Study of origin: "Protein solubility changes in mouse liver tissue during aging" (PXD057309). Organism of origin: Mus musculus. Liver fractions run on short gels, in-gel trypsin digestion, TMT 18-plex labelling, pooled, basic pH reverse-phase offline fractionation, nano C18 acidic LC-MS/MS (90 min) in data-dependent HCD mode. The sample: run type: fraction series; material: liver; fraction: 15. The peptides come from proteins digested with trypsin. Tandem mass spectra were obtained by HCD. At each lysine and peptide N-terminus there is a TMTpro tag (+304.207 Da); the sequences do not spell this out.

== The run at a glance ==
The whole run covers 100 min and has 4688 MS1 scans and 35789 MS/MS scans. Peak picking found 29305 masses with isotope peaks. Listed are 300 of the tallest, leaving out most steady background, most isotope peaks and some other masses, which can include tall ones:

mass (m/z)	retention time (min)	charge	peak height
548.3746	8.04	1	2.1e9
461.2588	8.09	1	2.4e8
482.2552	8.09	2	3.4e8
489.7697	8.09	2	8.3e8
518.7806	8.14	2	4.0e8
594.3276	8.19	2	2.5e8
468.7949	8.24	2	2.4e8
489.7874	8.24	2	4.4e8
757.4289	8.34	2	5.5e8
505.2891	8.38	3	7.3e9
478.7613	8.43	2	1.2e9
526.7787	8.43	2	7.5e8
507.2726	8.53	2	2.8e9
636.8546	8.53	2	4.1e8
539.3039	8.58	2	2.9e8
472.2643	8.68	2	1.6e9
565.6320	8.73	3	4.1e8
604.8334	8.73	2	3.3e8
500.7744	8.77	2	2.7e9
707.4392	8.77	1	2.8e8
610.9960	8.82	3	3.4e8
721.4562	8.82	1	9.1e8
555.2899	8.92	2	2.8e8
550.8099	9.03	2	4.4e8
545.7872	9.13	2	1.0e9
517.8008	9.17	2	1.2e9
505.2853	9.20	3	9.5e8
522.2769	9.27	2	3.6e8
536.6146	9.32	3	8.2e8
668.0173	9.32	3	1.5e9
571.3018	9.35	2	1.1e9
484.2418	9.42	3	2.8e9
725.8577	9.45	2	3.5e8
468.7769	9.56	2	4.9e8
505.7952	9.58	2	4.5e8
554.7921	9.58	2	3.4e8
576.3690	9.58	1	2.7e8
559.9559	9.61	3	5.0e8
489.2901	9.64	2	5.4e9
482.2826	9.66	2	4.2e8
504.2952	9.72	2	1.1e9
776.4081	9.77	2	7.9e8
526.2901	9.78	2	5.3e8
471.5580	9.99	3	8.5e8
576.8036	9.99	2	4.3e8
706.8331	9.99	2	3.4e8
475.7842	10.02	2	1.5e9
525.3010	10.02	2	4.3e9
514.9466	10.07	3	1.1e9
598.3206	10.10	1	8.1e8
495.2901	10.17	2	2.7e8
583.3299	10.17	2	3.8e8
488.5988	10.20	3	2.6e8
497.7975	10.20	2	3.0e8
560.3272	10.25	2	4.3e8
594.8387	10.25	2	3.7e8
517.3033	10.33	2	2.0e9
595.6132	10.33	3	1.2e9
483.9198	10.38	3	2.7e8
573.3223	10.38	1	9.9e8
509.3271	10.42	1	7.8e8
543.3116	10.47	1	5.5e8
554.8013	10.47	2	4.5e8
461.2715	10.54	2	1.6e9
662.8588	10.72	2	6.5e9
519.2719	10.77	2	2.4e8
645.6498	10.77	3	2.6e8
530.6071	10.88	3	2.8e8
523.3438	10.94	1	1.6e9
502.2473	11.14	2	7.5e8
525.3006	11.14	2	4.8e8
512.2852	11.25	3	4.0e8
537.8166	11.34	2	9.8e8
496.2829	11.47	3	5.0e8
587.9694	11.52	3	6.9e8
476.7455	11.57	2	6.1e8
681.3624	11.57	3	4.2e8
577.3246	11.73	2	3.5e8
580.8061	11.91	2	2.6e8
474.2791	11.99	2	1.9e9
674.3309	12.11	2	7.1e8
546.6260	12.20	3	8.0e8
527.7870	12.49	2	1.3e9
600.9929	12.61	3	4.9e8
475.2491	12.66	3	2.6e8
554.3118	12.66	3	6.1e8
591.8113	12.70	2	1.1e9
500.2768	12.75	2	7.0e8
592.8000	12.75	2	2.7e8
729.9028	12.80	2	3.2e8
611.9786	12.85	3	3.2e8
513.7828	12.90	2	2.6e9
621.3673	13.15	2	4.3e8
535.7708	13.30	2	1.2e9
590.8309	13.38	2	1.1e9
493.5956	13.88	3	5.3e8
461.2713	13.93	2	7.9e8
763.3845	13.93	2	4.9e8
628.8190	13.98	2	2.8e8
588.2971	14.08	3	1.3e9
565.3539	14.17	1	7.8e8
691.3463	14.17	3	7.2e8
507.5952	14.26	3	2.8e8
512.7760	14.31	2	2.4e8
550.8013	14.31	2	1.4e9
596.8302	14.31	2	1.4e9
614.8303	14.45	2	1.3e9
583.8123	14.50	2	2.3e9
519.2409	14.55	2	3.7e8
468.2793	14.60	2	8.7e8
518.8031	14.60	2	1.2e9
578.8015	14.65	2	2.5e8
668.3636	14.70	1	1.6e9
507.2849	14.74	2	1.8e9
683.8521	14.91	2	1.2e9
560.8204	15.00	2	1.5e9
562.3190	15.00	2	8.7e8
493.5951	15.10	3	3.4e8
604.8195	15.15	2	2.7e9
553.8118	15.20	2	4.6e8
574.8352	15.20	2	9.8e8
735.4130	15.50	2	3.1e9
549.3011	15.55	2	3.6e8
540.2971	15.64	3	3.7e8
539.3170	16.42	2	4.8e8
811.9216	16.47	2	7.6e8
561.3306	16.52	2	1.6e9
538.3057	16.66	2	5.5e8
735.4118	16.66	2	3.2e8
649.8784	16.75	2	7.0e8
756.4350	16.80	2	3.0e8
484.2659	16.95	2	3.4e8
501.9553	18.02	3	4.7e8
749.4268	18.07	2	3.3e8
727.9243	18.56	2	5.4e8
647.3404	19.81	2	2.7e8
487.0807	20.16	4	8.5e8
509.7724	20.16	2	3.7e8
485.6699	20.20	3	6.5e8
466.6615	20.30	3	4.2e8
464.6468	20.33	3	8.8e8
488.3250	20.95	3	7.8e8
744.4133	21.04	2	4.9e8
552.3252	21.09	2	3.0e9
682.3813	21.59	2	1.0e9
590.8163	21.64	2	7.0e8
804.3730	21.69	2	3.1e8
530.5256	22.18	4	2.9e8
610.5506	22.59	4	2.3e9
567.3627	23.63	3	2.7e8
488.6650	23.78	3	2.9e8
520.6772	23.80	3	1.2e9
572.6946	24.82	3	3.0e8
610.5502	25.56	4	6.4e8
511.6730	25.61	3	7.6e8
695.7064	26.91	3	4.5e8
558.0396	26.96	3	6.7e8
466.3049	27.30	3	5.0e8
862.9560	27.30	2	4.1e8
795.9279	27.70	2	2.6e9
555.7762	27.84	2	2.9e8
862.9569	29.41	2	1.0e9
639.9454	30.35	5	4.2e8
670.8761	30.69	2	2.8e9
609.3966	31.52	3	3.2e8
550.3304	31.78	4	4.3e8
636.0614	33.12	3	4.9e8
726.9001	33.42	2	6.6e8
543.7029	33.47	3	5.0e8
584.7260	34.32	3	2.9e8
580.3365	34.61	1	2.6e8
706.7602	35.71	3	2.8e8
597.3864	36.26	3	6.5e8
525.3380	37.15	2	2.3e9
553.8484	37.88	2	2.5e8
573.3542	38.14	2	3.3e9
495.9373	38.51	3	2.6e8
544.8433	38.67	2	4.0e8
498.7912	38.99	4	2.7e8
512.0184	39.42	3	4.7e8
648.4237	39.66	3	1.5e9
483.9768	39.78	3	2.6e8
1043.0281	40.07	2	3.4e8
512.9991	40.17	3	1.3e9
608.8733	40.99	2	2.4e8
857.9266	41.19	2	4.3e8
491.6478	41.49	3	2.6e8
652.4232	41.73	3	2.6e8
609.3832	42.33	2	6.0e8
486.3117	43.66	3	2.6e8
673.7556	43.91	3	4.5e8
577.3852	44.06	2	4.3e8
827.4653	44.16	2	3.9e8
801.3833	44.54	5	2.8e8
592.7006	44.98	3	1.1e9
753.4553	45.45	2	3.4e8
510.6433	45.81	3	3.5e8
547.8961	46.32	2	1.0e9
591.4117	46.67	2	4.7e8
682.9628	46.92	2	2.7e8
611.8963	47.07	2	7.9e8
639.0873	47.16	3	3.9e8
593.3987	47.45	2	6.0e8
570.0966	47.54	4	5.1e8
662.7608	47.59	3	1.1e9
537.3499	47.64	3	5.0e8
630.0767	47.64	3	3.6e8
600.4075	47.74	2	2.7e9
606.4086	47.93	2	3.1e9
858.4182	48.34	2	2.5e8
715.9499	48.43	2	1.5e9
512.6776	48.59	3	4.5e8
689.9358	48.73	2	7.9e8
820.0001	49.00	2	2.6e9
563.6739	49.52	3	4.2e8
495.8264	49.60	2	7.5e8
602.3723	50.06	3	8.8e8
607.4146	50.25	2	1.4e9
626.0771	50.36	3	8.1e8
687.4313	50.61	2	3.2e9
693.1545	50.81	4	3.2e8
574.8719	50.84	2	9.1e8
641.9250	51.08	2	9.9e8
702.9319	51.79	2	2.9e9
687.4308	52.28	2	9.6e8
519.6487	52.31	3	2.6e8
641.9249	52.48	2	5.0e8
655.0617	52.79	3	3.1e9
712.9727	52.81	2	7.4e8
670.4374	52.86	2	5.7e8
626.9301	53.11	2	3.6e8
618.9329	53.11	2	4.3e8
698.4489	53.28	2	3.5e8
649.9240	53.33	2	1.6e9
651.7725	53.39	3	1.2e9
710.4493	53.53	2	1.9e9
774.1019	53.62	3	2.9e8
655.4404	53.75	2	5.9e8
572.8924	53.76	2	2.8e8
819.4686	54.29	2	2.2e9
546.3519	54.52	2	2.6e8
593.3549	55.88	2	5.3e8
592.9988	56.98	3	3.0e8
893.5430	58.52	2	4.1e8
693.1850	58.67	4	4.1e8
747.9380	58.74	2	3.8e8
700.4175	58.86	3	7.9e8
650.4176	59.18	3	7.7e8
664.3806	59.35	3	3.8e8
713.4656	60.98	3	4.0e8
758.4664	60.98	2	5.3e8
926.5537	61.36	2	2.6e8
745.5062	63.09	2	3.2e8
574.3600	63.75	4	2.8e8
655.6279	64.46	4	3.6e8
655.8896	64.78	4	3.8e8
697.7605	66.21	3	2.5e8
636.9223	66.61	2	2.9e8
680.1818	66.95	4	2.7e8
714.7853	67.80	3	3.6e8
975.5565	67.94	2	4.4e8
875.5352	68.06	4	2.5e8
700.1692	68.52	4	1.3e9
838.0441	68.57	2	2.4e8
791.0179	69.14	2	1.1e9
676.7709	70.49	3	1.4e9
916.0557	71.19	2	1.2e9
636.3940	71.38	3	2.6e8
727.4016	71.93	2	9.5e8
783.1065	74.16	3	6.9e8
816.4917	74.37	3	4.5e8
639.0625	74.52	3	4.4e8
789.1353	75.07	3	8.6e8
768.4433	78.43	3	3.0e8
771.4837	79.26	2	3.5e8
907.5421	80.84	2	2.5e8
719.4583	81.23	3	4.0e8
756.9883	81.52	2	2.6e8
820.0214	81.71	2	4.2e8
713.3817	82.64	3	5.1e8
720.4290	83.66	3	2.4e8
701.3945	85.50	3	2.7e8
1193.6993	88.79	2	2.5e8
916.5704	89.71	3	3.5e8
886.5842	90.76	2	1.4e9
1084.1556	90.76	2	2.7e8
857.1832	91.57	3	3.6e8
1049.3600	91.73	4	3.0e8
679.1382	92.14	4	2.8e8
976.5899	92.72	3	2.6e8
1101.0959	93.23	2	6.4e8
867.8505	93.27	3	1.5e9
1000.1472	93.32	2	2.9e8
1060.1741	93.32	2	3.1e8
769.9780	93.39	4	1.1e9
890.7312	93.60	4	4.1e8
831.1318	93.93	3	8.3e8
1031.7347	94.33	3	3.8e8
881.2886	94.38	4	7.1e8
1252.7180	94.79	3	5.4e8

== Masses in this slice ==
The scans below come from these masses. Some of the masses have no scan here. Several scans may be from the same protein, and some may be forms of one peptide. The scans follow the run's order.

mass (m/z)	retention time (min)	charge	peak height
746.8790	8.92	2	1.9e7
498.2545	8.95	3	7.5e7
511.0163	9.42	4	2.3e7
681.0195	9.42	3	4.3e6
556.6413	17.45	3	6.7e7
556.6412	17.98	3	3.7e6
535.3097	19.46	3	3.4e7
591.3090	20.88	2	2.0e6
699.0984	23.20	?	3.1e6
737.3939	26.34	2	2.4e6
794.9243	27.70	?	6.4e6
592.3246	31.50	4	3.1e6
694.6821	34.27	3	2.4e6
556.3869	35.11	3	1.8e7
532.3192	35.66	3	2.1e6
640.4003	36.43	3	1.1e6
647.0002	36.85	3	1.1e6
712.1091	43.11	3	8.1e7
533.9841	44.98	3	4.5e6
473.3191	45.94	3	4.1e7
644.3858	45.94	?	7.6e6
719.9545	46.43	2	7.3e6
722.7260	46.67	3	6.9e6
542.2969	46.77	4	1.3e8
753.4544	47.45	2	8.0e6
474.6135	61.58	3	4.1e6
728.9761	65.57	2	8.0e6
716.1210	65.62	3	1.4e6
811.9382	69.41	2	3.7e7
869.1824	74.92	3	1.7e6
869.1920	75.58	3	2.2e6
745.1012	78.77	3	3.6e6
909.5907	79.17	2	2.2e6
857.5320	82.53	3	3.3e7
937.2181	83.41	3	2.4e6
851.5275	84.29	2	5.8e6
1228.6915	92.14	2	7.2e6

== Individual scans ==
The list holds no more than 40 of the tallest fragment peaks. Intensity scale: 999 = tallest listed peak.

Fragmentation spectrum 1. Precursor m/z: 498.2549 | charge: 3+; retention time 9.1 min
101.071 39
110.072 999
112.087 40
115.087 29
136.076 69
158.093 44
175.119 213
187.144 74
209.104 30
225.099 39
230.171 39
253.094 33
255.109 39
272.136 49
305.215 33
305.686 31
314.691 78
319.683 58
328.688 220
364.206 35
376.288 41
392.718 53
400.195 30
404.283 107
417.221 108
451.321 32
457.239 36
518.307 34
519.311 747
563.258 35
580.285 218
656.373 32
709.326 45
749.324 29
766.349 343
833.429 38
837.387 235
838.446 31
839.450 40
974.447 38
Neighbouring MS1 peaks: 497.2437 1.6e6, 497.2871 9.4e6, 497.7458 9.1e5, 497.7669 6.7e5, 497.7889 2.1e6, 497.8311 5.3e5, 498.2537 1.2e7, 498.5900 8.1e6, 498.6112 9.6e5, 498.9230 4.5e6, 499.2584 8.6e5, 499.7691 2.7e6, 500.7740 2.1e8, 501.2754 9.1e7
Peptide: VDHAGEYGANR (prob. 99%)
Explained peaks: immonium H at 110.072, immonium R-NH3 at 112.087, immonium Y at 136.076, y(1)-NH3 at 158.093, y(1) at 175.119, int HA at 209.104, int DH-CO at 225.099, int DH at 253.094, y(2)-NH3 at 272.136, whole tag at 305.215, b(3)-H2O 2+ at 319.683, b(3) 2+ at 328.688, b(4) 2+ at 364.206, a(1) at 376.288, b(5) 2+ at 392.718, y(4)-NH3 at 400.195, b(1) at 404.283, y(4) at 417.221, b(6) 2+ at 457.239, b(2) at 519.311, y(5)-NH3 at 563.258, y(5) at 580.285, b(3) at 656.373, y(6) at 709.326, y(7)-NH3 at 749.324, y(7) at 766.349, y(8) at 837.387, y(9) at 974.447

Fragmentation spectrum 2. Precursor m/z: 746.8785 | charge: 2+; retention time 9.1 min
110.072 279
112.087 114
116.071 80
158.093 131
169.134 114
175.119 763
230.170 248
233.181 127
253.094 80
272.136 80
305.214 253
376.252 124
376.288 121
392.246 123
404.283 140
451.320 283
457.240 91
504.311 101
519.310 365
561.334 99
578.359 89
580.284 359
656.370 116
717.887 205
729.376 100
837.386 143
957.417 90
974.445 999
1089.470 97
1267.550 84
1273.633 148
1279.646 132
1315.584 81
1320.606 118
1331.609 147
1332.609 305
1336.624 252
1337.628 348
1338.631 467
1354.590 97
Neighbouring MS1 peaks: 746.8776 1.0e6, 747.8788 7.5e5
Same neutral mass as scan 1, at another charge and at about the same time. The peaks in common include that scan's b(1), b(2), b(3), b(6) 2+, y(1), y(5), y(8) and y(9).
Peptide: VDHAGEYGANR (prob. 99%)
Explained peaks: immonium H at 110.072, immonium R-NH3 at 112.087, y(1)-NH3 at 158.093, y(1) at 175.119, int DH at 253.094, y(2)-NH3 at 272.136, whole tag at 305.214, a(1) at 376.288, b(1) at 404.283, b(6) 2+ at 457.240, b(2) at 519.310, y(5) at 580.284, b(3) at 656.370, y(8) at 837.386, y(9)-NH3 at 957.417, y(9) at 974.445, y(10) at 1089.470

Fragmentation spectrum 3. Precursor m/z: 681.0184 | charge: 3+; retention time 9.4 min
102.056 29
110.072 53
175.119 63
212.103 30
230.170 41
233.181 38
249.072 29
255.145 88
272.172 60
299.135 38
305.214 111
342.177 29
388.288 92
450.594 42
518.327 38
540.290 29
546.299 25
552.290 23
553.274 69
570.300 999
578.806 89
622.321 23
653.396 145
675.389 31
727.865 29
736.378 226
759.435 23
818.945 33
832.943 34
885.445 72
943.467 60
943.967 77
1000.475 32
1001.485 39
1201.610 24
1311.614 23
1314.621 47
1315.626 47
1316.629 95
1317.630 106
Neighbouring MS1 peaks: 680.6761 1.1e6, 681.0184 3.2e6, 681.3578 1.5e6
Peptide: SVREHQDSLDPNSPR (prob. 90%)
Explained peaks: immonium E at 102.056, immonium H at 110.072, y(1) at 175.119, int PN at 212.103, y(2)-NH3 at 255.145, y(2) at 272.172, int PNS at 299.135, whole tag at 305.214, y(3)-NH3 at 342.177, y(5)-H2O at 552.290, y(5)-NH3 at 553.274, y(5) at 570.300, b(7) 2+ at 578.806, b(8) 2+ at 622.321, b(10)-NH3 2+ at 727.865, b(10) 2+ at 736.378, b(4)-NH3 at 759.435, y(8) at 885.445, y(9) at 1000.475, y(9) iso1 at 1001.485

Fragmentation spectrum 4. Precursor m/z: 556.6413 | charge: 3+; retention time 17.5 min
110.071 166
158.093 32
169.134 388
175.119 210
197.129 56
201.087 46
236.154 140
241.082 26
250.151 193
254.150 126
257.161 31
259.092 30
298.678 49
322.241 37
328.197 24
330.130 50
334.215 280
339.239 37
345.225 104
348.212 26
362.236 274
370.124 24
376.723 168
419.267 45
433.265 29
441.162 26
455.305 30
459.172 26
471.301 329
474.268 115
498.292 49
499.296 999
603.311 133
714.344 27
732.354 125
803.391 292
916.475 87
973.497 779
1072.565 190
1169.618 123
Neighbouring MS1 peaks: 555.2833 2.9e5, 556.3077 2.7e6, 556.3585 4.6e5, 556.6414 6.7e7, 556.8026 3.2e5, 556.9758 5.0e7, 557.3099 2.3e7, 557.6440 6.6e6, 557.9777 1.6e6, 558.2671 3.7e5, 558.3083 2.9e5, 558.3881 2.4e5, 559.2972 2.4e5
Peptide: GHPVGLAEEEAVR (prob. 99%)
Explained peaks: immonium H at 110.071, y(1)-NH3 at 158.093, int PV-CO at 169.134, y(1) at 175.119, int PV at 197.129, int AE at 201.087, int EE-H2O at 241.082, b(2) 2+ at 250.151, int PVG at 254.150, y(2)-NH3 at 257.161, int EE at 259.092, b(3) 2+ at 298.678, y(3)-NH3 at 328.197, int AEE at 330.130, y(3) at 345.225, b(4) 2+ at 348.212, b(1) at 362.236, b(5) 2+ at 376.723, b(6) 2+ at 433.265, int AEEE at 459.172, a(2) at 471.301, y(4) at 474.268, b(2) at 499.296, y(5) at 603.311, y(6)-H2O at 714.344, y(6) at 732.354, y(7) at 803.391, y(8) at 916.475, y(9) at 973.497, y(10) at 1072.565, y(11) at 1169.618

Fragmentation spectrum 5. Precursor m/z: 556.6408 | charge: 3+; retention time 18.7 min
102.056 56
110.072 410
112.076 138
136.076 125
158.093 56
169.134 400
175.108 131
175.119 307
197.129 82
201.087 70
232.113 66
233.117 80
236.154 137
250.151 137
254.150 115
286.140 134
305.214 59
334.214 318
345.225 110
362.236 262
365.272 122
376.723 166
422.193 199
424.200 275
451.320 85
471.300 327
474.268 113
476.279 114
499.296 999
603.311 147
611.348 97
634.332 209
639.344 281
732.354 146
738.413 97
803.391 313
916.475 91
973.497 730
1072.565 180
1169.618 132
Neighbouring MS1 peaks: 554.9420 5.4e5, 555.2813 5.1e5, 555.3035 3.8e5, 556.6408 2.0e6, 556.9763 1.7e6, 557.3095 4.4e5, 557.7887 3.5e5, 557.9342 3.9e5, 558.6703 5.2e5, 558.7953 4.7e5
Same precursor as scan 4. The peaks in common include that scan's y(4), y(5), y(6), y(7), y(8), y(9), y(10) and y(11).
Peptide: GHPVGLAEEEAVR (prob. 99%)
Explained peaks: immonium E at 102.056, immonium H at 110.072, y(1)-NH3 at 158.093, int PV-CO at 169.134, y(1) at 175.119, int PV at 197.129, int AE at 201.087, b(2) 2+ at 250.151, int PVG at 254.150, whole tag at 305.214, y(3) at 345.225, b(1) at 362.236, b(5) 2+ at 376.723, a(2) at 471.300, y(4) at 474.268, b(2) at 499.296, y(5) at 603.311, y(6) at 732.354, y(7) at 803.391, y(8) at 916.475, y(9) at 973.497, y(10) at 1072.565, y(11) at 1169.618

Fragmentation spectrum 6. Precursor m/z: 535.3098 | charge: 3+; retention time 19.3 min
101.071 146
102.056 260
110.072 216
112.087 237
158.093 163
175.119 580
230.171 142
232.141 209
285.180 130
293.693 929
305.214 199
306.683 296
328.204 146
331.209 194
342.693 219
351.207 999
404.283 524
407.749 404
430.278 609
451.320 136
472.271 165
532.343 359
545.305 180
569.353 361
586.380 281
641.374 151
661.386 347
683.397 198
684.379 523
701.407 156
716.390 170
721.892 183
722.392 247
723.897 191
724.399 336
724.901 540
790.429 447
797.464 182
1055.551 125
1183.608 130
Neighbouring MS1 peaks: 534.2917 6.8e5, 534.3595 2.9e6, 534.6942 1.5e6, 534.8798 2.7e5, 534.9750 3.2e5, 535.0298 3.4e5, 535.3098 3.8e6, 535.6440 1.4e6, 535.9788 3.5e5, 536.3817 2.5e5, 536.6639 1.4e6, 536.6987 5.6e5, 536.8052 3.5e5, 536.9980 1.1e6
Peptide: VQEEIDRVVGR (prob. 99%)
Explained peaks: immonium Q at 101.071, immonium E at 102.056, immonium R-NH3 at 112.087, y(1)-NH3 at 158.093, y(1) at 175.119, y(2) at 232.141, y(5)-NH3 2+ at 285.180, y(5) 2+ at 293.693, whole tag at 305.214, y(3) at 331.209, y(6)-NH3 2+ at 342.693, y(6) 2+ at 351.207, b(1) at 404.283, y(7) 2+ at 407.749, y(4) at 430.278, y(8) 2+ at 472.271, b(2) at 532.343, y(5)-NH3 at 569.353, y(5) at 586.380, b(3) at 661.386, y(6)-H2O at 683.397, y(6)-NH3 at 684.379, y(6) at 701.407, b(4) at 790.429, y(7)-NH3 at 797.464, y(9)-NH3 at 1055.551, y(10)-NH3 at 1183.608

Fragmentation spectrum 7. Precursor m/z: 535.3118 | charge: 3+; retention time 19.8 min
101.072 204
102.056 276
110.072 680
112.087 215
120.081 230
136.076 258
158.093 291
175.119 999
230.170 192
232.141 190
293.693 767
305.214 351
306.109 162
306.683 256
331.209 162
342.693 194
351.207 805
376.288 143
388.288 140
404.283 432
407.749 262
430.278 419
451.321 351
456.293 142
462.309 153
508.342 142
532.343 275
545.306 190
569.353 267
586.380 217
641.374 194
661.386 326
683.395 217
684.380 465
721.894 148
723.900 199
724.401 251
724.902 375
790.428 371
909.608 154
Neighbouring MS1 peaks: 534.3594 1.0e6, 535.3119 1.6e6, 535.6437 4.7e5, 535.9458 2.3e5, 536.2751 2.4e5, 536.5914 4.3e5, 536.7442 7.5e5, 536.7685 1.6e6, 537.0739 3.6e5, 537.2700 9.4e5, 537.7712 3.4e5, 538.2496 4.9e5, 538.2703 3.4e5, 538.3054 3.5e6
Same precursor as scan 6. Recurring here: scan 6's y(1), y(2), y(3), y(4), y(5), y(5) 2+, y(6) 2+ and y(7) 2+.
Peptide: VQEEIDRVVGR (prob. 99%)
Explained peaks: immonium Q at 101.072, immonium E at 102.056, immonium R-NH3 at 112.087, y(1)-NH3 at 158.093, y(1) at 175.119, y(2) at 232.141, y(5) 2+ at 293.693, whole tag at 305.214, y(3) at 331.209, y(6)-NH3 2+ at 342.693, y(6) 2+ at 351.207, a(1) at 376.288, b(1) at 404.283, y(7) 2+ at 407.749, y(4) at 430.278, b(2) at 532.343, y(5)-NH3 at 569.353, y(5) at 586.380, b(3) at 661.386, y(6)-H2O at 683.395, y(6)-NH3 at 684.380, b(4) at 790.428

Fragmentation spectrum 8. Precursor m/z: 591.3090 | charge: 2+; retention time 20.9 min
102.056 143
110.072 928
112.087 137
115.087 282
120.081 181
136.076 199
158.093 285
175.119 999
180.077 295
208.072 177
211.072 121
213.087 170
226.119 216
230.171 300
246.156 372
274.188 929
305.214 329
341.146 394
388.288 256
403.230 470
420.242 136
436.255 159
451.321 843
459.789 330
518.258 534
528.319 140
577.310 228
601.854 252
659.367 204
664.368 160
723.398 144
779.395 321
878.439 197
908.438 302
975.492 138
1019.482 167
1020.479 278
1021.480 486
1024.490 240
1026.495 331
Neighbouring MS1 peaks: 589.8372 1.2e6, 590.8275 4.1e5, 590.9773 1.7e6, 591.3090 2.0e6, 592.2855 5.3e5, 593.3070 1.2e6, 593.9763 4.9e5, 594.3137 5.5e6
Peptide: MIDDEVR (prob. 90%)
Explained peaks: immonium E at 102.056, immonium R-NH3 at 112.087, y(1)-NH3 at 158.093, y(1) at 175.119, y(2) at 274.188, whole tag at 305.214, y(3) at 403.230, b(1) at 436.255, y(4) at 518.258, b(3) at 664.368, b(4) at 779.395, b(5) at 908.438

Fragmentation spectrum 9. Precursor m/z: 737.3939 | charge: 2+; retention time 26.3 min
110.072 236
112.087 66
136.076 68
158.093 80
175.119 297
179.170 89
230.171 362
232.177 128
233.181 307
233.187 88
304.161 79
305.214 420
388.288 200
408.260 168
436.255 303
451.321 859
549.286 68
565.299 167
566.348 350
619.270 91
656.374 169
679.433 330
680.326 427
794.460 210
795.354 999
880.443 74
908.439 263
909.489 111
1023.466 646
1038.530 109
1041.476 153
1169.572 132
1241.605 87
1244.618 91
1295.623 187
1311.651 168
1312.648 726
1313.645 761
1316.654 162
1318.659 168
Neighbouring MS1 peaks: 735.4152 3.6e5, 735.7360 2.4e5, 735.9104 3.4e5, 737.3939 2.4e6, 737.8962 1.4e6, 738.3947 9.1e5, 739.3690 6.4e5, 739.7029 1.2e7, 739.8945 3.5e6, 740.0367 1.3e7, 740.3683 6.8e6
Peptide: MEDDIDK (prob. 99%)
Explained peaks: whole tag at 305.214, a(1) at 408.260, b(1) at 436.255, y(1) at 451.321, b(2) at 565.299, y(2) at 566.348, y(3) at 679.433, b(3) at 680.326, y(4) at 794.460, b(4) at 795.354, a(5) at 880.443, b(5) at 908.439, y(5) at 909.489, b(6) at 1023.466, y(6) at 1038.530

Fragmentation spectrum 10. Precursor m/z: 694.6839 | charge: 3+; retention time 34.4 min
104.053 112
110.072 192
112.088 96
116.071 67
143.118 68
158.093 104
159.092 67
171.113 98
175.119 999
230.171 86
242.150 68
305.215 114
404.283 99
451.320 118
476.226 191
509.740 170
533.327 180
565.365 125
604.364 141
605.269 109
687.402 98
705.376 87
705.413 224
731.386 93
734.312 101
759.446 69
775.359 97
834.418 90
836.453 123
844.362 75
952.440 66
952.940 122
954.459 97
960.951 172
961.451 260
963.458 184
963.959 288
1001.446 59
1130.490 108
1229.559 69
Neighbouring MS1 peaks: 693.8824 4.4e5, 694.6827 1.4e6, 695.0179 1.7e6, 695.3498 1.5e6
Peptide: VEATMVEQREEWDR (prob. 99%)
Explained peaks: immonium M at 104.053, immonium R-NH3 at 112.088, y(1)-NH3 at 158.093, immonium W at 159.092, y(1) at 175.119, whole tag at 305.215, b(1) at 404.283, y(3) at 476.226, y(7) 2+ at 509.740, b(2) at 533.327, b(3) at 604.364, y(4) at 605.269, b(4)-H2O at 687.402, b(4) at 705.413, y(5) at 734.312, y(12) 2+ at 775.359, b(5) at 836.453, b(13) 2+ at 954.459, y(7)-NH3 at 1001.446, y(8)-NH3 at 1130.490, y(9)-NH3 at 1229.559

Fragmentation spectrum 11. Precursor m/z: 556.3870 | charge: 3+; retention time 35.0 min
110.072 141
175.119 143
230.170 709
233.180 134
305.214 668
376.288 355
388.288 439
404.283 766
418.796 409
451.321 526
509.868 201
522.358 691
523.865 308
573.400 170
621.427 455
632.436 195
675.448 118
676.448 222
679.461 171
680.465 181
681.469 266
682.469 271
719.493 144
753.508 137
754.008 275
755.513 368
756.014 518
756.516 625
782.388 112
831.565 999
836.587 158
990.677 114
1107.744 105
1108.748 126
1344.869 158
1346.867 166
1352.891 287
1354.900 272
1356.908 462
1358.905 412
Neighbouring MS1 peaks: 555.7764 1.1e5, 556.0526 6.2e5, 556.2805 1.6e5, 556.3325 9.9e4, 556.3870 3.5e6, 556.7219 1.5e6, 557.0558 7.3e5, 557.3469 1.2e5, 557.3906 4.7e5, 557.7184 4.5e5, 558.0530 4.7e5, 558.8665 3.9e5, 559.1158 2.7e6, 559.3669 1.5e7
Peptide: VKPIVAK (prob. 99%)
Explained peaks: whole tag at 305.214, a(1) at 376.288, b(1) at 404.283, b(2) 2+ at 418.796, y(1) at 451.321, y(2) at 522.358, b(4) 2+ at 523.865, b(5) 2+ at 573.400, y(3) at 621.427, y(6) 2+ at 632.436, y(5) at 831.565, b(2) at 836.587

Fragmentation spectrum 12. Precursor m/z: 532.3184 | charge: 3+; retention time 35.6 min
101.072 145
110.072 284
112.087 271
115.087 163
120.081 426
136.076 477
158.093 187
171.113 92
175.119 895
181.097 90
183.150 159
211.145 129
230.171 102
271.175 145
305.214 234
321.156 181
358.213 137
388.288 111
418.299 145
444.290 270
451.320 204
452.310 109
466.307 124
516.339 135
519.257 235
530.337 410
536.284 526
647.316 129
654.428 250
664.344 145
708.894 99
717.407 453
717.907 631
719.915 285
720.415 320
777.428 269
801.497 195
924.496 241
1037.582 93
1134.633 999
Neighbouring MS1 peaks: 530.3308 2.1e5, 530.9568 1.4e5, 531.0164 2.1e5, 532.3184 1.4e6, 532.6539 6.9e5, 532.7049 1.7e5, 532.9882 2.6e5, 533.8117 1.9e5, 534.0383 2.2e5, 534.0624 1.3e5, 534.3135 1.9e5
Peptide: RPLFLQPTYR (prob. 99%)
Explained peaks: immonium Q at 101.072, immonium R-NH3 at 112.087, immonium F at 120.081, immonium Y at 136.076, y(1)-NH3 at 158.093, y(1) at 175.119, int PL-CO at 183.150, int PL at 211.145, b(2)-NH3 2+ at 271.175, whole tag at 305.214, y(2)-NH3 at 321.156, int PLF at 358.213, b(5) 2+ at 466.307, y(4)-NH3 at 519.257, b(6) 2+ at 530.337, y(4) at 536.284, y(5)-NH3 at 647.316, b(3)-NH3 at 654.428, y(5) at 664.344, y(6) at 777.428, b(4)-NH3 at 801.497, y(7) at 924.496, y(8) at 1037.582, y(9) at 1134.633

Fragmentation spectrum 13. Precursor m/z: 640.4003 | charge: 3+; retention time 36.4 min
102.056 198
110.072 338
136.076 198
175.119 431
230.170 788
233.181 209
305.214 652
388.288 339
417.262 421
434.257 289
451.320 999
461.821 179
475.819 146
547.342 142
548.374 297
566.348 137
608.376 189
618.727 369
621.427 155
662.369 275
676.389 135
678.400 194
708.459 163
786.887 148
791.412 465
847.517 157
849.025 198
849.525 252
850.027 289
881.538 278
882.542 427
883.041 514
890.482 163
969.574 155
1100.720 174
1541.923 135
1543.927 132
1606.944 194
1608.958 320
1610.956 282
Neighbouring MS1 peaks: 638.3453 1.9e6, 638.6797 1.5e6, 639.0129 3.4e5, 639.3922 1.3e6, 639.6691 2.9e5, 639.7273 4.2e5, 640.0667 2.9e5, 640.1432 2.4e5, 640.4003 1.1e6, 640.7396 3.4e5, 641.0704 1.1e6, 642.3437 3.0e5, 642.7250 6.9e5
Peptide: GKGVFNSGLK (prob. 90%)
Explained peaks: whole tag at 305.214, y(1) at 451.320, b(4) 2+ at 475.819, y(3) at 621.427, b(8) 2+ at 678.400, y(4) at 708.459, y(6) at 969.574

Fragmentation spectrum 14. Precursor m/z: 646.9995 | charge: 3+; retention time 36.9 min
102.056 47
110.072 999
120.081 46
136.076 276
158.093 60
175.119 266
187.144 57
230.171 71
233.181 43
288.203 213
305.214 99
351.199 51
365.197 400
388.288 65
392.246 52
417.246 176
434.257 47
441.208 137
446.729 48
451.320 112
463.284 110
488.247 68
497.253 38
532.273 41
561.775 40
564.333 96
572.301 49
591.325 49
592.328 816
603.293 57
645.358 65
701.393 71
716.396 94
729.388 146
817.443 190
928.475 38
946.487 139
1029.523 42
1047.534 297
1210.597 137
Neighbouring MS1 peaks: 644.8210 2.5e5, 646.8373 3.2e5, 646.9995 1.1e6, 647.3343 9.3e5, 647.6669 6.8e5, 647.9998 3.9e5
Peptide: SAEHYTETALDEIR (prob. 99%)
Explained peaks: immonium E at 102.056, immonium H at 110.072, immonium Y at 136.076, y(1)-NH3 at 158.093, y(1) at 175.119, y(2) at 288.203, whole tag at 305.214, b(4) 2+ at 365.197, b(1) at 392.246, y(3) at 417.246, b(5) 2+ at 446.729, b(2) at 463.284, b(6)-H2O 2+ at 488.247, b(6) 2+ at 497.253, y(4) at 532.273, b(7) 2+ at 561.775, a(3) at 564.333, b(3) at 592.328, b(8)-H2O 2+ at 603.293, y(5) at 645.358, a(4) at 701.393, y(6) at 716.396, b(4) at 729.388, y(7) at 817.443, y(8)-H2O at 928.475, y(8) at 946.487, y(9)-H2O at 1029.523, y(9) at 1047.534, y(10) at 1210.597

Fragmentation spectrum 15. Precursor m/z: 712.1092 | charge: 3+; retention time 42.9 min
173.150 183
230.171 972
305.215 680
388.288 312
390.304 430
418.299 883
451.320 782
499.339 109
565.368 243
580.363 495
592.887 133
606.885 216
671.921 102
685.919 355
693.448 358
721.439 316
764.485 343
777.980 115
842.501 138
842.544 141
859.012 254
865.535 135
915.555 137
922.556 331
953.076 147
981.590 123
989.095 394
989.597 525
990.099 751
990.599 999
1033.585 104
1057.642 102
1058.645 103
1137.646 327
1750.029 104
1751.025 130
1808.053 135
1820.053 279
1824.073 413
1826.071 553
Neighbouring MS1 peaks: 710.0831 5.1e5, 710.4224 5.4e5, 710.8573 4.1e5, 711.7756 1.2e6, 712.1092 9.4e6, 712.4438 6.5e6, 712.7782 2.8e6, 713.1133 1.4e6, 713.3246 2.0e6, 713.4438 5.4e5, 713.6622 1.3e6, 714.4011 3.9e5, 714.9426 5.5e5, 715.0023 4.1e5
Peptide: IFKSQGTALEK (prob. 99%)
Explained peaks: whole tag at 305.215, a(1) at 390.304, b(1) at 418.299, y(1) at 451.320, b(3) 2+ at 499.339, b(2) at 565.368, y(2) at 580.363, b(5) 2+ at 606.885, b(7) 2+ at 685.919, y(3) at 693.448, b(8) 2+ at 721.439, y(4) at 764.485, b(9) 2+ at 777.980, b(10) 2+ at 842.501, y(10) 2+ at 859.012, y(5) at 865.535, y(6) at 922.556, y(7)-NH3 at 1033.585, y(8) at 1137.646

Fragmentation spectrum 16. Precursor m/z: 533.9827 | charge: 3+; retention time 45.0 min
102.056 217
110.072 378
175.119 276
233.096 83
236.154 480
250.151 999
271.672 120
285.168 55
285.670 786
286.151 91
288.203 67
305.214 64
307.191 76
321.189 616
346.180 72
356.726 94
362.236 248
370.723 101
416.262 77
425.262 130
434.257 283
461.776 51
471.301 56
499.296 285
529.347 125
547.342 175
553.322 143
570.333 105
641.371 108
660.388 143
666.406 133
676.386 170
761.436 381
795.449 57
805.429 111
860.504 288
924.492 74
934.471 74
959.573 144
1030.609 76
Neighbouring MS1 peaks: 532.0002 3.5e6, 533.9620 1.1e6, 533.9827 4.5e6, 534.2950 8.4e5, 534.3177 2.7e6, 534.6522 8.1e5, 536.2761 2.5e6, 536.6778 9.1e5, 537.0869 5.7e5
Peptide: GHAAVVTMLLQR (prob. 99%)
Explained peaks: immonium H at 110.072, y(1) at 175.119, int TM at 233.096, b(2) 2+ at 250.151, y(2)-H2O at 285.168, b(3) 2+ at 285.670, y(2)-NH3 at 286.151, whole tag at 305.214, b(4) 2+ at 321.189, int TML at 346.180, b(1) at 362.236, b(5) 2+ at 370.723, y(3) at 416.262, b(7)-H2O 2+ at 461.776, a(2) at 471.301, b(2) at 499.296, y(4) at 529.347, b(3) at 570.333, b(4) at 641.371, y(5) at 660.388, y(6) at 761.436, y(7) at 860.504, y(8) at 959.573, y(9) at 1030.609
Probably co-isolated: ELEEELQHLR (3+), giving y(2) at 288.203, y(3) at 425.262, b(2) at 547.342, y(4) at 553.322, y(5) at 666.406, b(3) at 676.386, y(6) at 795.449, b(4) at 805.429, y(7) at 924.492, b(5) at 934.471

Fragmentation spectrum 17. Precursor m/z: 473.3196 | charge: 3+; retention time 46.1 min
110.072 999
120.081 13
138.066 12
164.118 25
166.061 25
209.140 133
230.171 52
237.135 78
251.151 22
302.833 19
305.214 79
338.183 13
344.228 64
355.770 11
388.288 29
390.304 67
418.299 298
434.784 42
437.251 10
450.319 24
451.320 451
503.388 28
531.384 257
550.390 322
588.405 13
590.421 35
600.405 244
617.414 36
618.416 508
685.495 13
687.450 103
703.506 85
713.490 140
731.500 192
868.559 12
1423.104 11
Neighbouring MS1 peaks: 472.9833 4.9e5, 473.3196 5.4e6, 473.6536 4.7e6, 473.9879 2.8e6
Peptide: LISIHVK (prob. 99%)
Explained peaks: immonium H at 110.072, int HV-CO at 209.140, int HV at 237.135, int IH at 251.151, whole tag at 305.214, int SIH at 338.183, y(3) 2+ at 344.228, a(1) at 390.304, b(1) at 418.299, b(5) 2+ at 434.784, int SIHV at 437.251, y(1) at 451.320, a(2) at 503.388, b(2) at 531.384, y(2) at 550.390, a(3) at 590.421, b(3)-H2O at 600.405, b(3) at 618.416, y(3) at 687.450, a(4) at 703.506, b(4)-H2O at 713.490, b(4) at 731.500, b(5) at 868.559

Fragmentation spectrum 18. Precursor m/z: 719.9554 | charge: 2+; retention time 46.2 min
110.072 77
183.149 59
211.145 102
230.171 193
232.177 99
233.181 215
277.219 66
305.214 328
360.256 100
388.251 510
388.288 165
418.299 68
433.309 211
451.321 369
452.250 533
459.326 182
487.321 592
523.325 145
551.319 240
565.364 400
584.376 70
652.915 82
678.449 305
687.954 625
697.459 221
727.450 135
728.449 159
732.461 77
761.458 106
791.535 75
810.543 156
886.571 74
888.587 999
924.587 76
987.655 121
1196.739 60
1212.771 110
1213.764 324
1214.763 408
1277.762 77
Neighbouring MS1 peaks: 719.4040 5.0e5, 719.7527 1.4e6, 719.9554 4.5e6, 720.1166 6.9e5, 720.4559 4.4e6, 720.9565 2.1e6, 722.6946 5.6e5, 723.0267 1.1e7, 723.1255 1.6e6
Peptide: M[+15.9949]VPLLNK (prob. 99%)
Explained peaks: whole tag at 305.214, y(1)-H2O at 433.309, y(1) at 451.321, b(1) at 452.250, b(2)-CH4SO at 487.321, a(2) at 523.325, b(2) at 551.319, y(2) at 565.364, b(3)-CH4SO at 584.376, y(3) at 678.449, p-CH4SO 2+ at 687.954, b(4)-CH4SO at 697.459, b(4) at 761.458, y(4) at 791.535, b(5)-CH4SO at 810.543, y(5) at 888.587, b(6)-CH4SO at 924.587, y(6) at 987.655

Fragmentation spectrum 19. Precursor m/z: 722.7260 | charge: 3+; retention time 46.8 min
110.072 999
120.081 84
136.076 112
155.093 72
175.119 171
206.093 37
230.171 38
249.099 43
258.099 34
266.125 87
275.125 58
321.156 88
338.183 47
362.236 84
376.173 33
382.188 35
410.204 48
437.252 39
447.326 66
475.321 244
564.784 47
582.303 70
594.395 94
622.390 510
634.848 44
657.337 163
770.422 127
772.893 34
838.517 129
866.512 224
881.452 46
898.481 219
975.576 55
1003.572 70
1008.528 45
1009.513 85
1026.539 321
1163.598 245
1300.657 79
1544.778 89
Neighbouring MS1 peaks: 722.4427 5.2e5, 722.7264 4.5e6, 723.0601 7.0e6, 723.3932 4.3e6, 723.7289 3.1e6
Peptide: GLFPFHHQQIGYVYR (prob. 99%)
Explained peaks: immonium H at 110.072, immonium F at 120.081, immonium Y at 136.076, y(1) at 175.119, int HQ at 266.125, int HH at 275.125, y(2)-NH3 at 321.156, y(2) at 338.183, b(1) at 362.236, int PFH at 382.188, y(3) at 437.252, a(2) at 447.326, b(2) at 475.321, y(9) 2+ at 582.303, a(3) at 594.395, b(3) at 622.390, b(8) 2+ at 634.848, y(5) at 657.337, y(6) at 770.422, y(12) 2+ at 772.893, a(5) at 838.517, b(5) at 866.512, y(7)-NH3 at 881.452, y(7) at 898.481, a(6) at 975.576, b(6) at 1003.572, y(8)-NH3 at 1009.513, y(8) at 1026.539, y(9) at 1163.598, y(10) at 1300.657, y(12) at 1544.778

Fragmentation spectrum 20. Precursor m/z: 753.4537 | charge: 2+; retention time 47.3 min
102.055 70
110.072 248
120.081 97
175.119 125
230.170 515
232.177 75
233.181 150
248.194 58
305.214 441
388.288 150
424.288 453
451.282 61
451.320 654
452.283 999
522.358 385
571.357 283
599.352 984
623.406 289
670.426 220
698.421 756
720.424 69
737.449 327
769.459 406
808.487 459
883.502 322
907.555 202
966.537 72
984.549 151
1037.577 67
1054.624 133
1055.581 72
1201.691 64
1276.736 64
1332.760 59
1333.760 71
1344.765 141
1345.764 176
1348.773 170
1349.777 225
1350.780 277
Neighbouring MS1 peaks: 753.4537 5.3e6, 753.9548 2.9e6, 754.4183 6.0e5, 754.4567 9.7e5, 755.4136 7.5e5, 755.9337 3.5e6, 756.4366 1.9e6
Peptide: FFVANTAK (prob. 99%)
Explained peaks: immonium F at 120.081, whole tag at 305.214, a(1) at 424.288, y(1) at 451.320, b(1) at 452.283, y(2) at 522.358, a(2) at 571.357, b(2) at 599.352, y(3) at 623.406, a(3) at 670.426, b(3) at 698.421, y(4)-NH3 at 720.424, y(4) at 737.449, b(4) at 769.459, y(5) at 808.487, b(5) at 883.502, y(6) at 907.555, b(6)-H2O at 966.537, b(6) at 984.549, b(7)-H2O at 1037.577, y(7) at 1054.624, b(7) at 1055.581

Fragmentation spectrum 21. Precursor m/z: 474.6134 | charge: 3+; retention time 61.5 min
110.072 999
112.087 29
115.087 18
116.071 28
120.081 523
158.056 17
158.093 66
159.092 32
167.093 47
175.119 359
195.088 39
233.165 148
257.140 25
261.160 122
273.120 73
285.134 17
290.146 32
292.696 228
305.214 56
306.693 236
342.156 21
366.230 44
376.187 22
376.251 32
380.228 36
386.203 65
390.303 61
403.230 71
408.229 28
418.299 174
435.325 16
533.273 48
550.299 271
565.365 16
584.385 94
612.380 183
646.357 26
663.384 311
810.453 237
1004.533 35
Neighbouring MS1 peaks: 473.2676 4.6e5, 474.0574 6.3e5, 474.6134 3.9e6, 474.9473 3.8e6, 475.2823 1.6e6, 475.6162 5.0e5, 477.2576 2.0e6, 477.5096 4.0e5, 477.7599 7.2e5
Peptide: LGHFLFLDR (prob. 99%)
Explained peaks: immonium H at 110.072, immonium R-NH3 at 112.087, immonium F at 120.081, y(1)-NH3 at 158.093, int GH-CO at 167.093, y(1) at 175.119, int GH at 195.088, int FL-CO at 233.165, int HF-CO at 257.140, int FL at 261.160, y(2)-NH3 at 273.120, int HF at 285.134, y(2) at 290.146, whole tag at 305.214, b(3) 2+ at 306.693, int GHF at 342.156, int FLD at 376.187, b(4) 2+ at 380.228, y(3)-NH3 at 386.203, a(1) at 390.303, y(3) at 403.230, int FLF at 408.229, b(1) at 418.299, y(4)-NH3 at 533.273, y(4) at 550.299, a(3) at 584.385, b(3) at 612.380, y(5)-NH3 at 646.357, y(5) at 663.384, y(6) at 810.453, y(8) at 1004.533

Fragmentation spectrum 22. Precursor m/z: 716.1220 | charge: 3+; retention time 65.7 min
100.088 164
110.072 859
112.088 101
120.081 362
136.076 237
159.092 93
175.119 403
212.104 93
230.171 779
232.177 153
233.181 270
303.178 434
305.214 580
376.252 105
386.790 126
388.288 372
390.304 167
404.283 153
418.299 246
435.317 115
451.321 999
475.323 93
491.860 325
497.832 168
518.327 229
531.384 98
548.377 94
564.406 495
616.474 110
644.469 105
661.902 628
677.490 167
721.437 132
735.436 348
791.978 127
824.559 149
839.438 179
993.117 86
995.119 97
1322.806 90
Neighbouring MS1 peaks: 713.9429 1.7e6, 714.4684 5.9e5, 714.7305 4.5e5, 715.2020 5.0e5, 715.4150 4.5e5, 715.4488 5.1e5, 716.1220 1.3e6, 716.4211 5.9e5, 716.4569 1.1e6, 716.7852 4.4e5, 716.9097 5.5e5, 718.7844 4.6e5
Peptide: GKISVNDFIIK (prob. 99%)
Explained peaks: immonium F at 120.081, whole tag at 305.214, y(1) at 451.321, b(4) 2+ at 497.832, y(2) at 564.406, b(7) 2+ at 661.902, y(3) at 677.490, b(8) 2+ at 735.436, b(9) 2+ at 791.978, y(4) at 824.559, b(7) at 1322.806

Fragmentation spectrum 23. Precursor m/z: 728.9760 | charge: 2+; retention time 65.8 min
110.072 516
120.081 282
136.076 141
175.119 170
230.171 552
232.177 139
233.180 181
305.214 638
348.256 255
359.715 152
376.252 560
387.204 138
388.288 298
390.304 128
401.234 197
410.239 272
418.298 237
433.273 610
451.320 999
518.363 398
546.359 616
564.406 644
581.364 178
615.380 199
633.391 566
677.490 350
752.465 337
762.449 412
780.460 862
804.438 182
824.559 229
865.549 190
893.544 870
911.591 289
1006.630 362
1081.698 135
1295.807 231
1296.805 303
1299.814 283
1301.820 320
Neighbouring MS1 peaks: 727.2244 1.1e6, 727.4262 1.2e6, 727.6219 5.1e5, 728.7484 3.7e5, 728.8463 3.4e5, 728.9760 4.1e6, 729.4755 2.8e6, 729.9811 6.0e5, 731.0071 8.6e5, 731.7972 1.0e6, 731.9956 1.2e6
Peptide: AGISFIIK (prob. 99%)
Explained peaks: immonium F at 120.081, whole tag at 305.214, a(1) at 348.256, b(1) at 376.252, b(2) at 433.273, y(1) at 451.320, a(3) at 518.363, b(3) at 546.359, y(2) at 564.406, b(4)-H2O at 615.380, b(4) at 633.391, y(3) at 677.490, a(5) at 752.465, b(5)-H2O at 762.449, b(5) at 780.460, y(4) at 824.559, a(6) at 865.549, b(6) at 893.544, y(5) at 911.591, b(7) at 1006.630, y(7) at 1081.698

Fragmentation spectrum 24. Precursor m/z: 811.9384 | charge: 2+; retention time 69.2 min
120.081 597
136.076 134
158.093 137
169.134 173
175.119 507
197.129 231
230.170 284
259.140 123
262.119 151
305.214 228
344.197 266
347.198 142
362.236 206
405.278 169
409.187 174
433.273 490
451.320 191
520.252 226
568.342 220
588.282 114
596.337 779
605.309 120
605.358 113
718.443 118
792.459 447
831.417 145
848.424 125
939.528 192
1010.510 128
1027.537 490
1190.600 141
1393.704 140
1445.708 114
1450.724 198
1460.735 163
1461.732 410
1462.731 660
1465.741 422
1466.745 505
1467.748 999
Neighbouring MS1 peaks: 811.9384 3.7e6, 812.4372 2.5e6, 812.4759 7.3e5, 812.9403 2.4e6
Peptide: GAYPVFFNFTR (prob. 99%)
Explained peaks: immonium F at 120.081, immonium Y at 136.076, y(1)-NH3 at 158.093, int PV-CO at 169.134, y(1) at 175.119, int PV at 197.129, y(2)-NH3 at 259.140, int FN at 262.119, whole tag at 305.214, int PVF at 344.197, b(1) at 362.236, a(2) at 405.278, int FFN at 409.187, b(2) at 433.273, y(4)-NH3 at 520.252, a(3) at 568.342, b(3) at 596.337, int PVFFN at 605.309, b(5) at 792.459, y(6) at 831.417, b(6) at 939.528, y(8)-NH3 at 1010.510, y(8) at 1027.537, y(9) at 1190.600

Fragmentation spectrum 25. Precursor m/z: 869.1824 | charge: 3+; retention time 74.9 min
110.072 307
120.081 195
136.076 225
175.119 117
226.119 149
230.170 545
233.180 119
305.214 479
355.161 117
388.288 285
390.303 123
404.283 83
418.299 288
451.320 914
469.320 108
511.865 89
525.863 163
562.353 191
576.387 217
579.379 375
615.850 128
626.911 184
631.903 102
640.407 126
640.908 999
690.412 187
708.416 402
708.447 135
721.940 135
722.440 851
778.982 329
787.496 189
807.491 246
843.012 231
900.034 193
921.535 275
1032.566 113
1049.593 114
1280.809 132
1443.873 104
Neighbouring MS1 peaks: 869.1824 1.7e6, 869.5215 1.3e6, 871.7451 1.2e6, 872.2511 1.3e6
Peptide: IKSLTEYLQNVEQK (prob. 90%)
Explained peaks: immonium Y at 136.076, whole tag at 305.214, a(1) at 390.303, b(1) at 418.299, y(1) at 451.320, b(3) 2+ at 469.320, b(4) 2+ at 525.863, y(2)-NH3 at 562.353, b(5) 2+ at 576.387, y(2) at 579.379, b(6)-H2O 2+ at 631.903, b(6) 2+ at 640.908, y(3)-H2O at 690.412, y(3) at 708.416, b(7) 2+ at 722.440, b(8) 2+ at 778.982, y(4) at 807.491, b(9) 2+ at 843.012, b(10) 2+ at 900.034, y(5) at 921.535, y(6)-NH3 at 1032.566, y(6) at 1049.593, b(6) at 1280.809, b(7) at 1443.873

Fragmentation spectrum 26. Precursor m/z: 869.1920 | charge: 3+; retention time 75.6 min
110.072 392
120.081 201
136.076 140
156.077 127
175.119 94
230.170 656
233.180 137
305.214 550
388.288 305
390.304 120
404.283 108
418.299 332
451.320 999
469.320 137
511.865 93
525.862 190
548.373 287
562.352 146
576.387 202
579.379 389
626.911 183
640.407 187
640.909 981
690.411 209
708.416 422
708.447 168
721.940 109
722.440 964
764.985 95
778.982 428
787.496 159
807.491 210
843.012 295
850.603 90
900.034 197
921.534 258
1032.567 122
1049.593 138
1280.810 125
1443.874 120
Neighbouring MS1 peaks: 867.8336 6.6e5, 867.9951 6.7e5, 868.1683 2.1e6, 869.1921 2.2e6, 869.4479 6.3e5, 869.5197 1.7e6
The same precursor as scan 25. Shared peaks include scan 25's b(9) 2+, b(10) 2+, y(1), y(2), y(3), y(4), y(5) and y(6).
Peptide: IKSLTEYLQNVEQK (prob. 90%)
Explained peaks: immonium Y at 136.076, whole tag at 305.214, a(1) at 390.304, b(1) at 418.299, y(1) at 451.320, b(3) 2+ at 469.320, b(4) 2+ at 525.862, y(2)-NH3 at 562.352, b(5) 2+ at 576.387, y(2) at 579.379, b(6) 2+ at 640.909, y(3)-H2O at 690.411, y(3) at 708.416, b(7) 2+ at 722.440, b(8) 2+ at 778.982, y(4) at 807.491, b(9) 2+ at 843.012, b(2) at 850.603, b(10) 2+ at 900.034, y(5) at 921.534, y(6)-NH3 at 1032.567, y(6) at 1049.593, b(6) at 1280.810, b(7) at 1443.874

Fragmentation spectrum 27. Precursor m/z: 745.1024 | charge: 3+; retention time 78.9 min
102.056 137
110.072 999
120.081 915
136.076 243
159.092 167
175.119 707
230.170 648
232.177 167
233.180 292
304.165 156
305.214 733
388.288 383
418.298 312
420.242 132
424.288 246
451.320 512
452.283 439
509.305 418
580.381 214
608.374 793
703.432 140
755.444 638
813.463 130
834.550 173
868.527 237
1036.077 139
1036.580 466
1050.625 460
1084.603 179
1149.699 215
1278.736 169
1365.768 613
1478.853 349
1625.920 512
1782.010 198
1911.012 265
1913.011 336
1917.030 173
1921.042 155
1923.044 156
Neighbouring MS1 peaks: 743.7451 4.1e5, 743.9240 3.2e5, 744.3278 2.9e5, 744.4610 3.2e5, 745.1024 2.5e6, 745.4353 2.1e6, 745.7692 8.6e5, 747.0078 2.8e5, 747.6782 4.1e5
Peptide: FGVFLSEVSENKLR (prob. 99%)
Explained peaks: immonium E at 102.056, immonium F at 120.081, y(1) at 175.119, int GVF at 304.165, whole tag at 305.214, a(1) at 424.288, b(1) at 452.283, b(2) at 509.305, a(3) at 580.381, b(3) at 608.374, b(4) at 755.444, y(11) 2+ at 813.463, y(4) at 834.550, b(5) at 868.527, y(6) at 1050.625, b(7) at 1084.603, y(7) at 1149.699, y(8) at 1278.736, y(9) at 1365.768, y(10) at 1478.853, y(11) at 1625.920, y(13) at 1782.010

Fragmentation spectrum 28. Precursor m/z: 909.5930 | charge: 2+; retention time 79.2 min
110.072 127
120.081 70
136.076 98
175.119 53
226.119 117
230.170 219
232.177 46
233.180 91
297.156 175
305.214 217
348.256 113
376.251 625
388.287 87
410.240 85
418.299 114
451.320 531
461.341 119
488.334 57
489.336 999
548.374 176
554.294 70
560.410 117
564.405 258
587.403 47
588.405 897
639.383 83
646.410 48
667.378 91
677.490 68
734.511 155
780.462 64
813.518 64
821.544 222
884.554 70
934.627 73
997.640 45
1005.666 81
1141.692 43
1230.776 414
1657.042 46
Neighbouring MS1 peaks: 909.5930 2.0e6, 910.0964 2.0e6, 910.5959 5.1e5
Peptide: AIVPQALSGIIK (prob. 99%)
Explained peaks: int PQ at 226.119, int PQA at 297.156, whole tag at 305.214, a(1) at 348.256, b(1) at 376.251, int PQAL at 410.240, y(1) at 451.320, a(2) at 461.341, b(2) at 489.336, int PQALSG at 554.294, a(3) at 560.410, y(2) at 564.405, b(3) at 588.405, y(3) at 677.490, y(4) at 734.511, b(5) at 813.518, y(5) at 821.544, b(6) at 884.554, y(6) at 934.627, b(7) at 997.640, y(7) at 1005.666, b(9) at 1141.692, y(9) at 1230.776

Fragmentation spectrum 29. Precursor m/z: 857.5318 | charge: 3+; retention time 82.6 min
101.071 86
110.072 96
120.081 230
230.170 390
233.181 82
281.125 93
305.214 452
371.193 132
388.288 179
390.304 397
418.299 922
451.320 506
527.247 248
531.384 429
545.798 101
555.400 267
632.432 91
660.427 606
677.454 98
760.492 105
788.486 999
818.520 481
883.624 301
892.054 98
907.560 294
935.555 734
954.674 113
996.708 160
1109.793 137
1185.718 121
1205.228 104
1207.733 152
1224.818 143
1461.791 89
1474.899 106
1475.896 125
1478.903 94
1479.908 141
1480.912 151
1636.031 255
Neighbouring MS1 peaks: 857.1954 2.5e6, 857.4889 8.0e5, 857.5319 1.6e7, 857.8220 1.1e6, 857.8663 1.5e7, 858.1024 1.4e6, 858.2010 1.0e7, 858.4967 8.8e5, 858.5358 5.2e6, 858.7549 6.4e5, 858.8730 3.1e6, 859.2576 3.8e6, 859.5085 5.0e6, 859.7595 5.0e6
Peptide: ILEQFPGGSIDLLKK (prob. 99%)
Explained peaks: immonium Q at 101.071, immonium F at 120.081, whole tag at 305.214, int LEQ at 371.193, a(1) at 390.304, b(1) at 418.299, y(1) at 451.320, int PGGSID at 527.247, b(2) at 531.384, y(4) 2+ at 555.400, a(3) at 632.432, b(3) at 660.427, a(4) at 760.492, b(4) at 788.486, y(10) 2+ at 818.520, y(2) at 883.624, y(11) 2+ at 892.054, a(5) at 907.560, b(5) at 935.555, y(3) at 996.708, y(4) at 1109.793, y(5) at 1224.818, b(11) at 1461.791, y(10) at 1636.031

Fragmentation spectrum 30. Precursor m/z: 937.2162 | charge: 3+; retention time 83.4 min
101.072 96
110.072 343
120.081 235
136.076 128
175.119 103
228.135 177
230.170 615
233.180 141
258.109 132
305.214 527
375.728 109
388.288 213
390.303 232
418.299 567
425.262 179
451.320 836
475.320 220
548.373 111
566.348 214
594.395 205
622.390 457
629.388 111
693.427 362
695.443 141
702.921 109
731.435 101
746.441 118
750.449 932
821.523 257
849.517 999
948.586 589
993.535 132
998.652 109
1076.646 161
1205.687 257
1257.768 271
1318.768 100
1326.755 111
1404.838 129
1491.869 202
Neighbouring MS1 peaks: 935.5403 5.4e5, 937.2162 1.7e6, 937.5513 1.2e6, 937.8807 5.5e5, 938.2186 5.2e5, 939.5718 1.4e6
Peptide: LGFAGVVQEISFGTTKDK (prob. 99%)
Explained peaks: immonium Q at 101.072, immonium F at 120.081, int VQ at 228.135, int QE at 258.109, whole tag at 305.214, a(1) at 390.303, b(1) at 418.299, y(1) at 451.320, b(2) at 475.320, y(2) at 566.348, a(3) at 594.395, b(3) at 622.390, y(6) 2+ at 629.388, b(4) at 693.427, y(7) 2+ at 702.921, y(8) 2+ at 746.441, b(5) at 750.449, a(6) at 821.523, b(6) at 849.517, b(7) at 948.586, y(3) at 998.652, b(8) at 1076.646, b(9) at 1205.687, y(6) at 1257.768, b(10) at 1318.768, y(7) at 1404.838, y(8) at 1491.869

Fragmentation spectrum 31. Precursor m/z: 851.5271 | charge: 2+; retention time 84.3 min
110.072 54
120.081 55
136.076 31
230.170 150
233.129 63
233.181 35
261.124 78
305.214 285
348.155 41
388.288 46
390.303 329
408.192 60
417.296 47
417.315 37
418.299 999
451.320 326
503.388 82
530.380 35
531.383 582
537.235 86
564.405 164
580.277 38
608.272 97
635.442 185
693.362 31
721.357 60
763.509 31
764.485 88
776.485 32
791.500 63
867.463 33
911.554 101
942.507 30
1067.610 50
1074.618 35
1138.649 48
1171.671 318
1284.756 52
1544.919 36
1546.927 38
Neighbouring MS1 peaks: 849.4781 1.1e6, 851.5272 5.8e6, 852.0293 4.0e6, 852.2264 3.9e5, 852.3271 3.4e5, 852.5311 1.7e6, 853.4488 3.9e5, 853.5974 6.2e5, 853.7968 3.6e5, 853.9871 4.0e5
Peptide: IIPYFEALK (prob. 99%)
Explained peaks: immonium F at 120.081, immonium Y at 136.076, int PY-CO at 233.129, int PY at 261.124, whole tag at 305.214, int FEA at 348.155, a(1) at 390.303, int PYF at 408.192, b(1) at 418.299, y(1) at 451.320, a(2) at 503.388, b(2) at 531.383, int PYFE at 537.235, y(2) at 564.405, int PYFEA at 608.272, y(3) at 635.442, int PYFEAL at 721.357, a(4) at 763.509, y(4) at 764.485, b(4) at 791.500, y(5) at 911.554, b(6) at 1067.610, y(6) at 1074.618, b(7) at 1138.649, y(7) at 1171.671, y(8) at 1284.756

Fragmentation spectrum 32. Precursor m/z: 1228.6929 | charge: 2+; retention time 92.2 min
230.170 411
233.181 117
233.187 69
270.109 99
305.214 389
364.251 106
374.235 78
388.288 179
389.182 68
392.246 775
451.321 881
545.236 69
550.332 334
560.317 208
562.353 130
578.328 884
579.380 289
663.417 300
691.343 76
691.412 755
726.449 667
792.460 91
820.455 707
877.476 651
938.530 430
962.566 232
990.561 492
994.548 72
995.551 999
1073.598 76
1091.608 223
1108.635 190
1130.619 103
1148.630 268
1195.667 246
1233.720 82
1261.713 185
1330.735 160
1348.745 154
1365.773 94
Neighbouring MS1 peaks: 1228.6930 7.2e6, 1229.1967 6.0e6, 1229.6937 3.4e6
Peptide: SWIEGLTGLSIGPDFQK (prob. 99%)
Explained peaks: int GPD at 270.109, whole tag at 305.214, a(1) at 364.251, b(1) at 392.246, y(1) at 451.321, a(2) at 550.332, b(2)-H2O at 560.317, y(2)-NH3 at 562.353, b(2) at 578.328, y(2) at 579.380, a(3) at 663.417, b(3) at 691.412, y(3) at 726.449, a(4) at 792.460, b(4) at 820.455, b(5) at 877.476, y(5) at 938.530, a(6) at 962.566, b(6) at 990.561, y(6) at 995.551, b(7)-H2O at 1073.598, b(7) at 1091.608, y(7) at 1108.635, b(8)-H2O at 1130.619, b(8) at 1148.630, y(8) at 1195.667, a(9) at 1233.720, b(9) at 1261.713, b(10)-H2O at 1330.735, b(10) at 1348.745, y(10) at 1365.773

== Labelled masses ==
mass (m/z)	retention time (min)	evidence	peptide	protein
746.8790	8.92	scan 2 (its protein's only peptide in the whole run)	VDHAGEYGANR	Coq7 (rests on one peptide)
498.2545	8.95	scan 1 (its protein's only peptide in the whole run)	VDHAGEYGANR	Coq7 (rests on one peptide)
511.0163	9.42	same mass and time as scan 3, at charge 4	SVREHQDSLDPNSPR	Cyp2f2
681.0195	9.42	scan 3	SVREHQDSLDPNSPR	Cyp2f2
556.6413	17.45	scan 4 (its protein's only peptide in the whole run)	GHPVGLAEEEAVR	Trim14 (rests on one peptide)
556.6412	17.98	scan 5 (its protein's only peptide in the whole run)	GHPVGLAEEEAVR	Trim14 (rests on one peptide)
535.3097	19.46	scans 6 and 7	VQEEIDRVVGR	Cyp2f2 (or a close relative)
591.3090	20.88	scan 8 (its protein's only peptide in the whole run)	MIDDEVR	Afg3l2 (rests on one peptide)
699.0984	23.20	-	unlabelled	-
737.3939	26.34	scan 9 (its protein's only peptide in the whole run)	MEDDIDK	Eed (rests on one peptide)
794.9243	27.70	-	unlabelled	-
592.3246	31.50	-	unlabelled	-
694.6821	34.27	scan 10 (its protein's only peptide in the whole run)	VEATMVEQREEWDR	Mrps5 (rests on one peptide)
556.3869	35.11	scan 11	VKPIVAK	Gcn1
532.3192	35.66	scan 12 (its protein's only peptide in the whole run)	RPLFLQPTYR	Pald1 (rests on one peptide)
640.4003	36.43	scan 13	GKGVFNSGLK	Suclg2
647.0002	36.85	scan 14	SAEHYTETALDEIR	Srpk1
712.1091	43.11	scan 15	IFKSQGTALEK	Mdh1
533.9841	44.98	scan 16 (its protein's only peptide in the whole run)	GHAAVVTMLLQR	Aspg (rests on one peptide)
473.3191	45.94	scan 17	LISIHVK	Gcn1
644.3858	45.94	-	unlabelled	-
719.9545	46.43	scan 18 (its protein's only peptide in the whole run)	M[+15.9949]VPLLNK	Jup (rests on one peptide)
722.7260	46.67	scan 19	GLFPFHHQQIGYVYR	Hrg
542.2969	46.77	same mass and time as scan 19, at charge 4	GLFPFHHQQIGYVYR	Hrg
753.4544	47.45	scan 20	FFVANTAK	Suclg2
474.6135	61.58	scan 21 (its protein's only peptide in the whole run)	LGHFLFLDR	Serpina11 (rests on one peptide)
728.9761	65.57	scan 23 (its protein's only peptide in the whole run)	AGISFIIK	Gtf2i (rests on one peptide)
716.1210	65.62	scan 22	GKISVNDFIIK	Dlat
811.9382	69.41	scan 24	GAYPVFFNFTR	Cyp2f2
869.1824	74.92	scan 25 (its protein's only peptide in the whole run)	IKSLTEYLQNVEQK	Kif5b (rests on one peptide)
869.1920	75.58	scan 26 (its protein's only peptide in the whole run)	IKSLTEYLQNVEQK	Kif5b (rests on one peptide)
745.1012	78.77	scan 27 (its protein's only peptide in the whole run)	FGVFLSEVSENKLR	Lrrc8d (rests on one peptide)
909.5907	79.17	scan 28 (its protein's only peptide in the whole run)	AIVPQALSGIIK	Kdm2a (rests on one peptide)
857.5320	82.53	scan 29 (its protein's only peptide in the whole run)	ILEQFPGGSIDLLKK	Echdc1 (rests on one peptide)
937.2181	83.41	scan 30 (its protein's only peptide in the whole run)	LGFAGVVQEISFGTTKDK	Cct5 (rests on one peptide)
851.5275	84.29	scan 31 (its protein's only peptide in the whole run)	IIPYFEALK	Arhgap35 (rests on one peptide)
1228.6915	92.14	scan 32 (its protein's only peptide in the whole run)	SWIEGLTGLSIGPDFQK	Cnn2 (rests on one peptide)

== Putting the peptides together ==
- Scans 3, 6, 7 and 24: 3 peptides of Cytochrome P450 2F2 (Cyp2f2, P33267). These scans cover residues 99-109, 248-262 and 324-334 of its 491 residues. 1 of the peptides could also come from a close relative.
- Scans 11 and 17: 2 peptides of Stalled ribosome sensor GCN1 (Gcn1, E9PVA8). These scans cover residues 1337-1343 and 2374-2380 of its 2671 residues.
- Scans 13 and 20: 2 peptides of Succinate--CoA ligase [GDP-forming] subunit beta, mitochondrial (Suclg2, Q9Z2I8). These scans cover residues 60-67 and 93-102 of its 433 residues.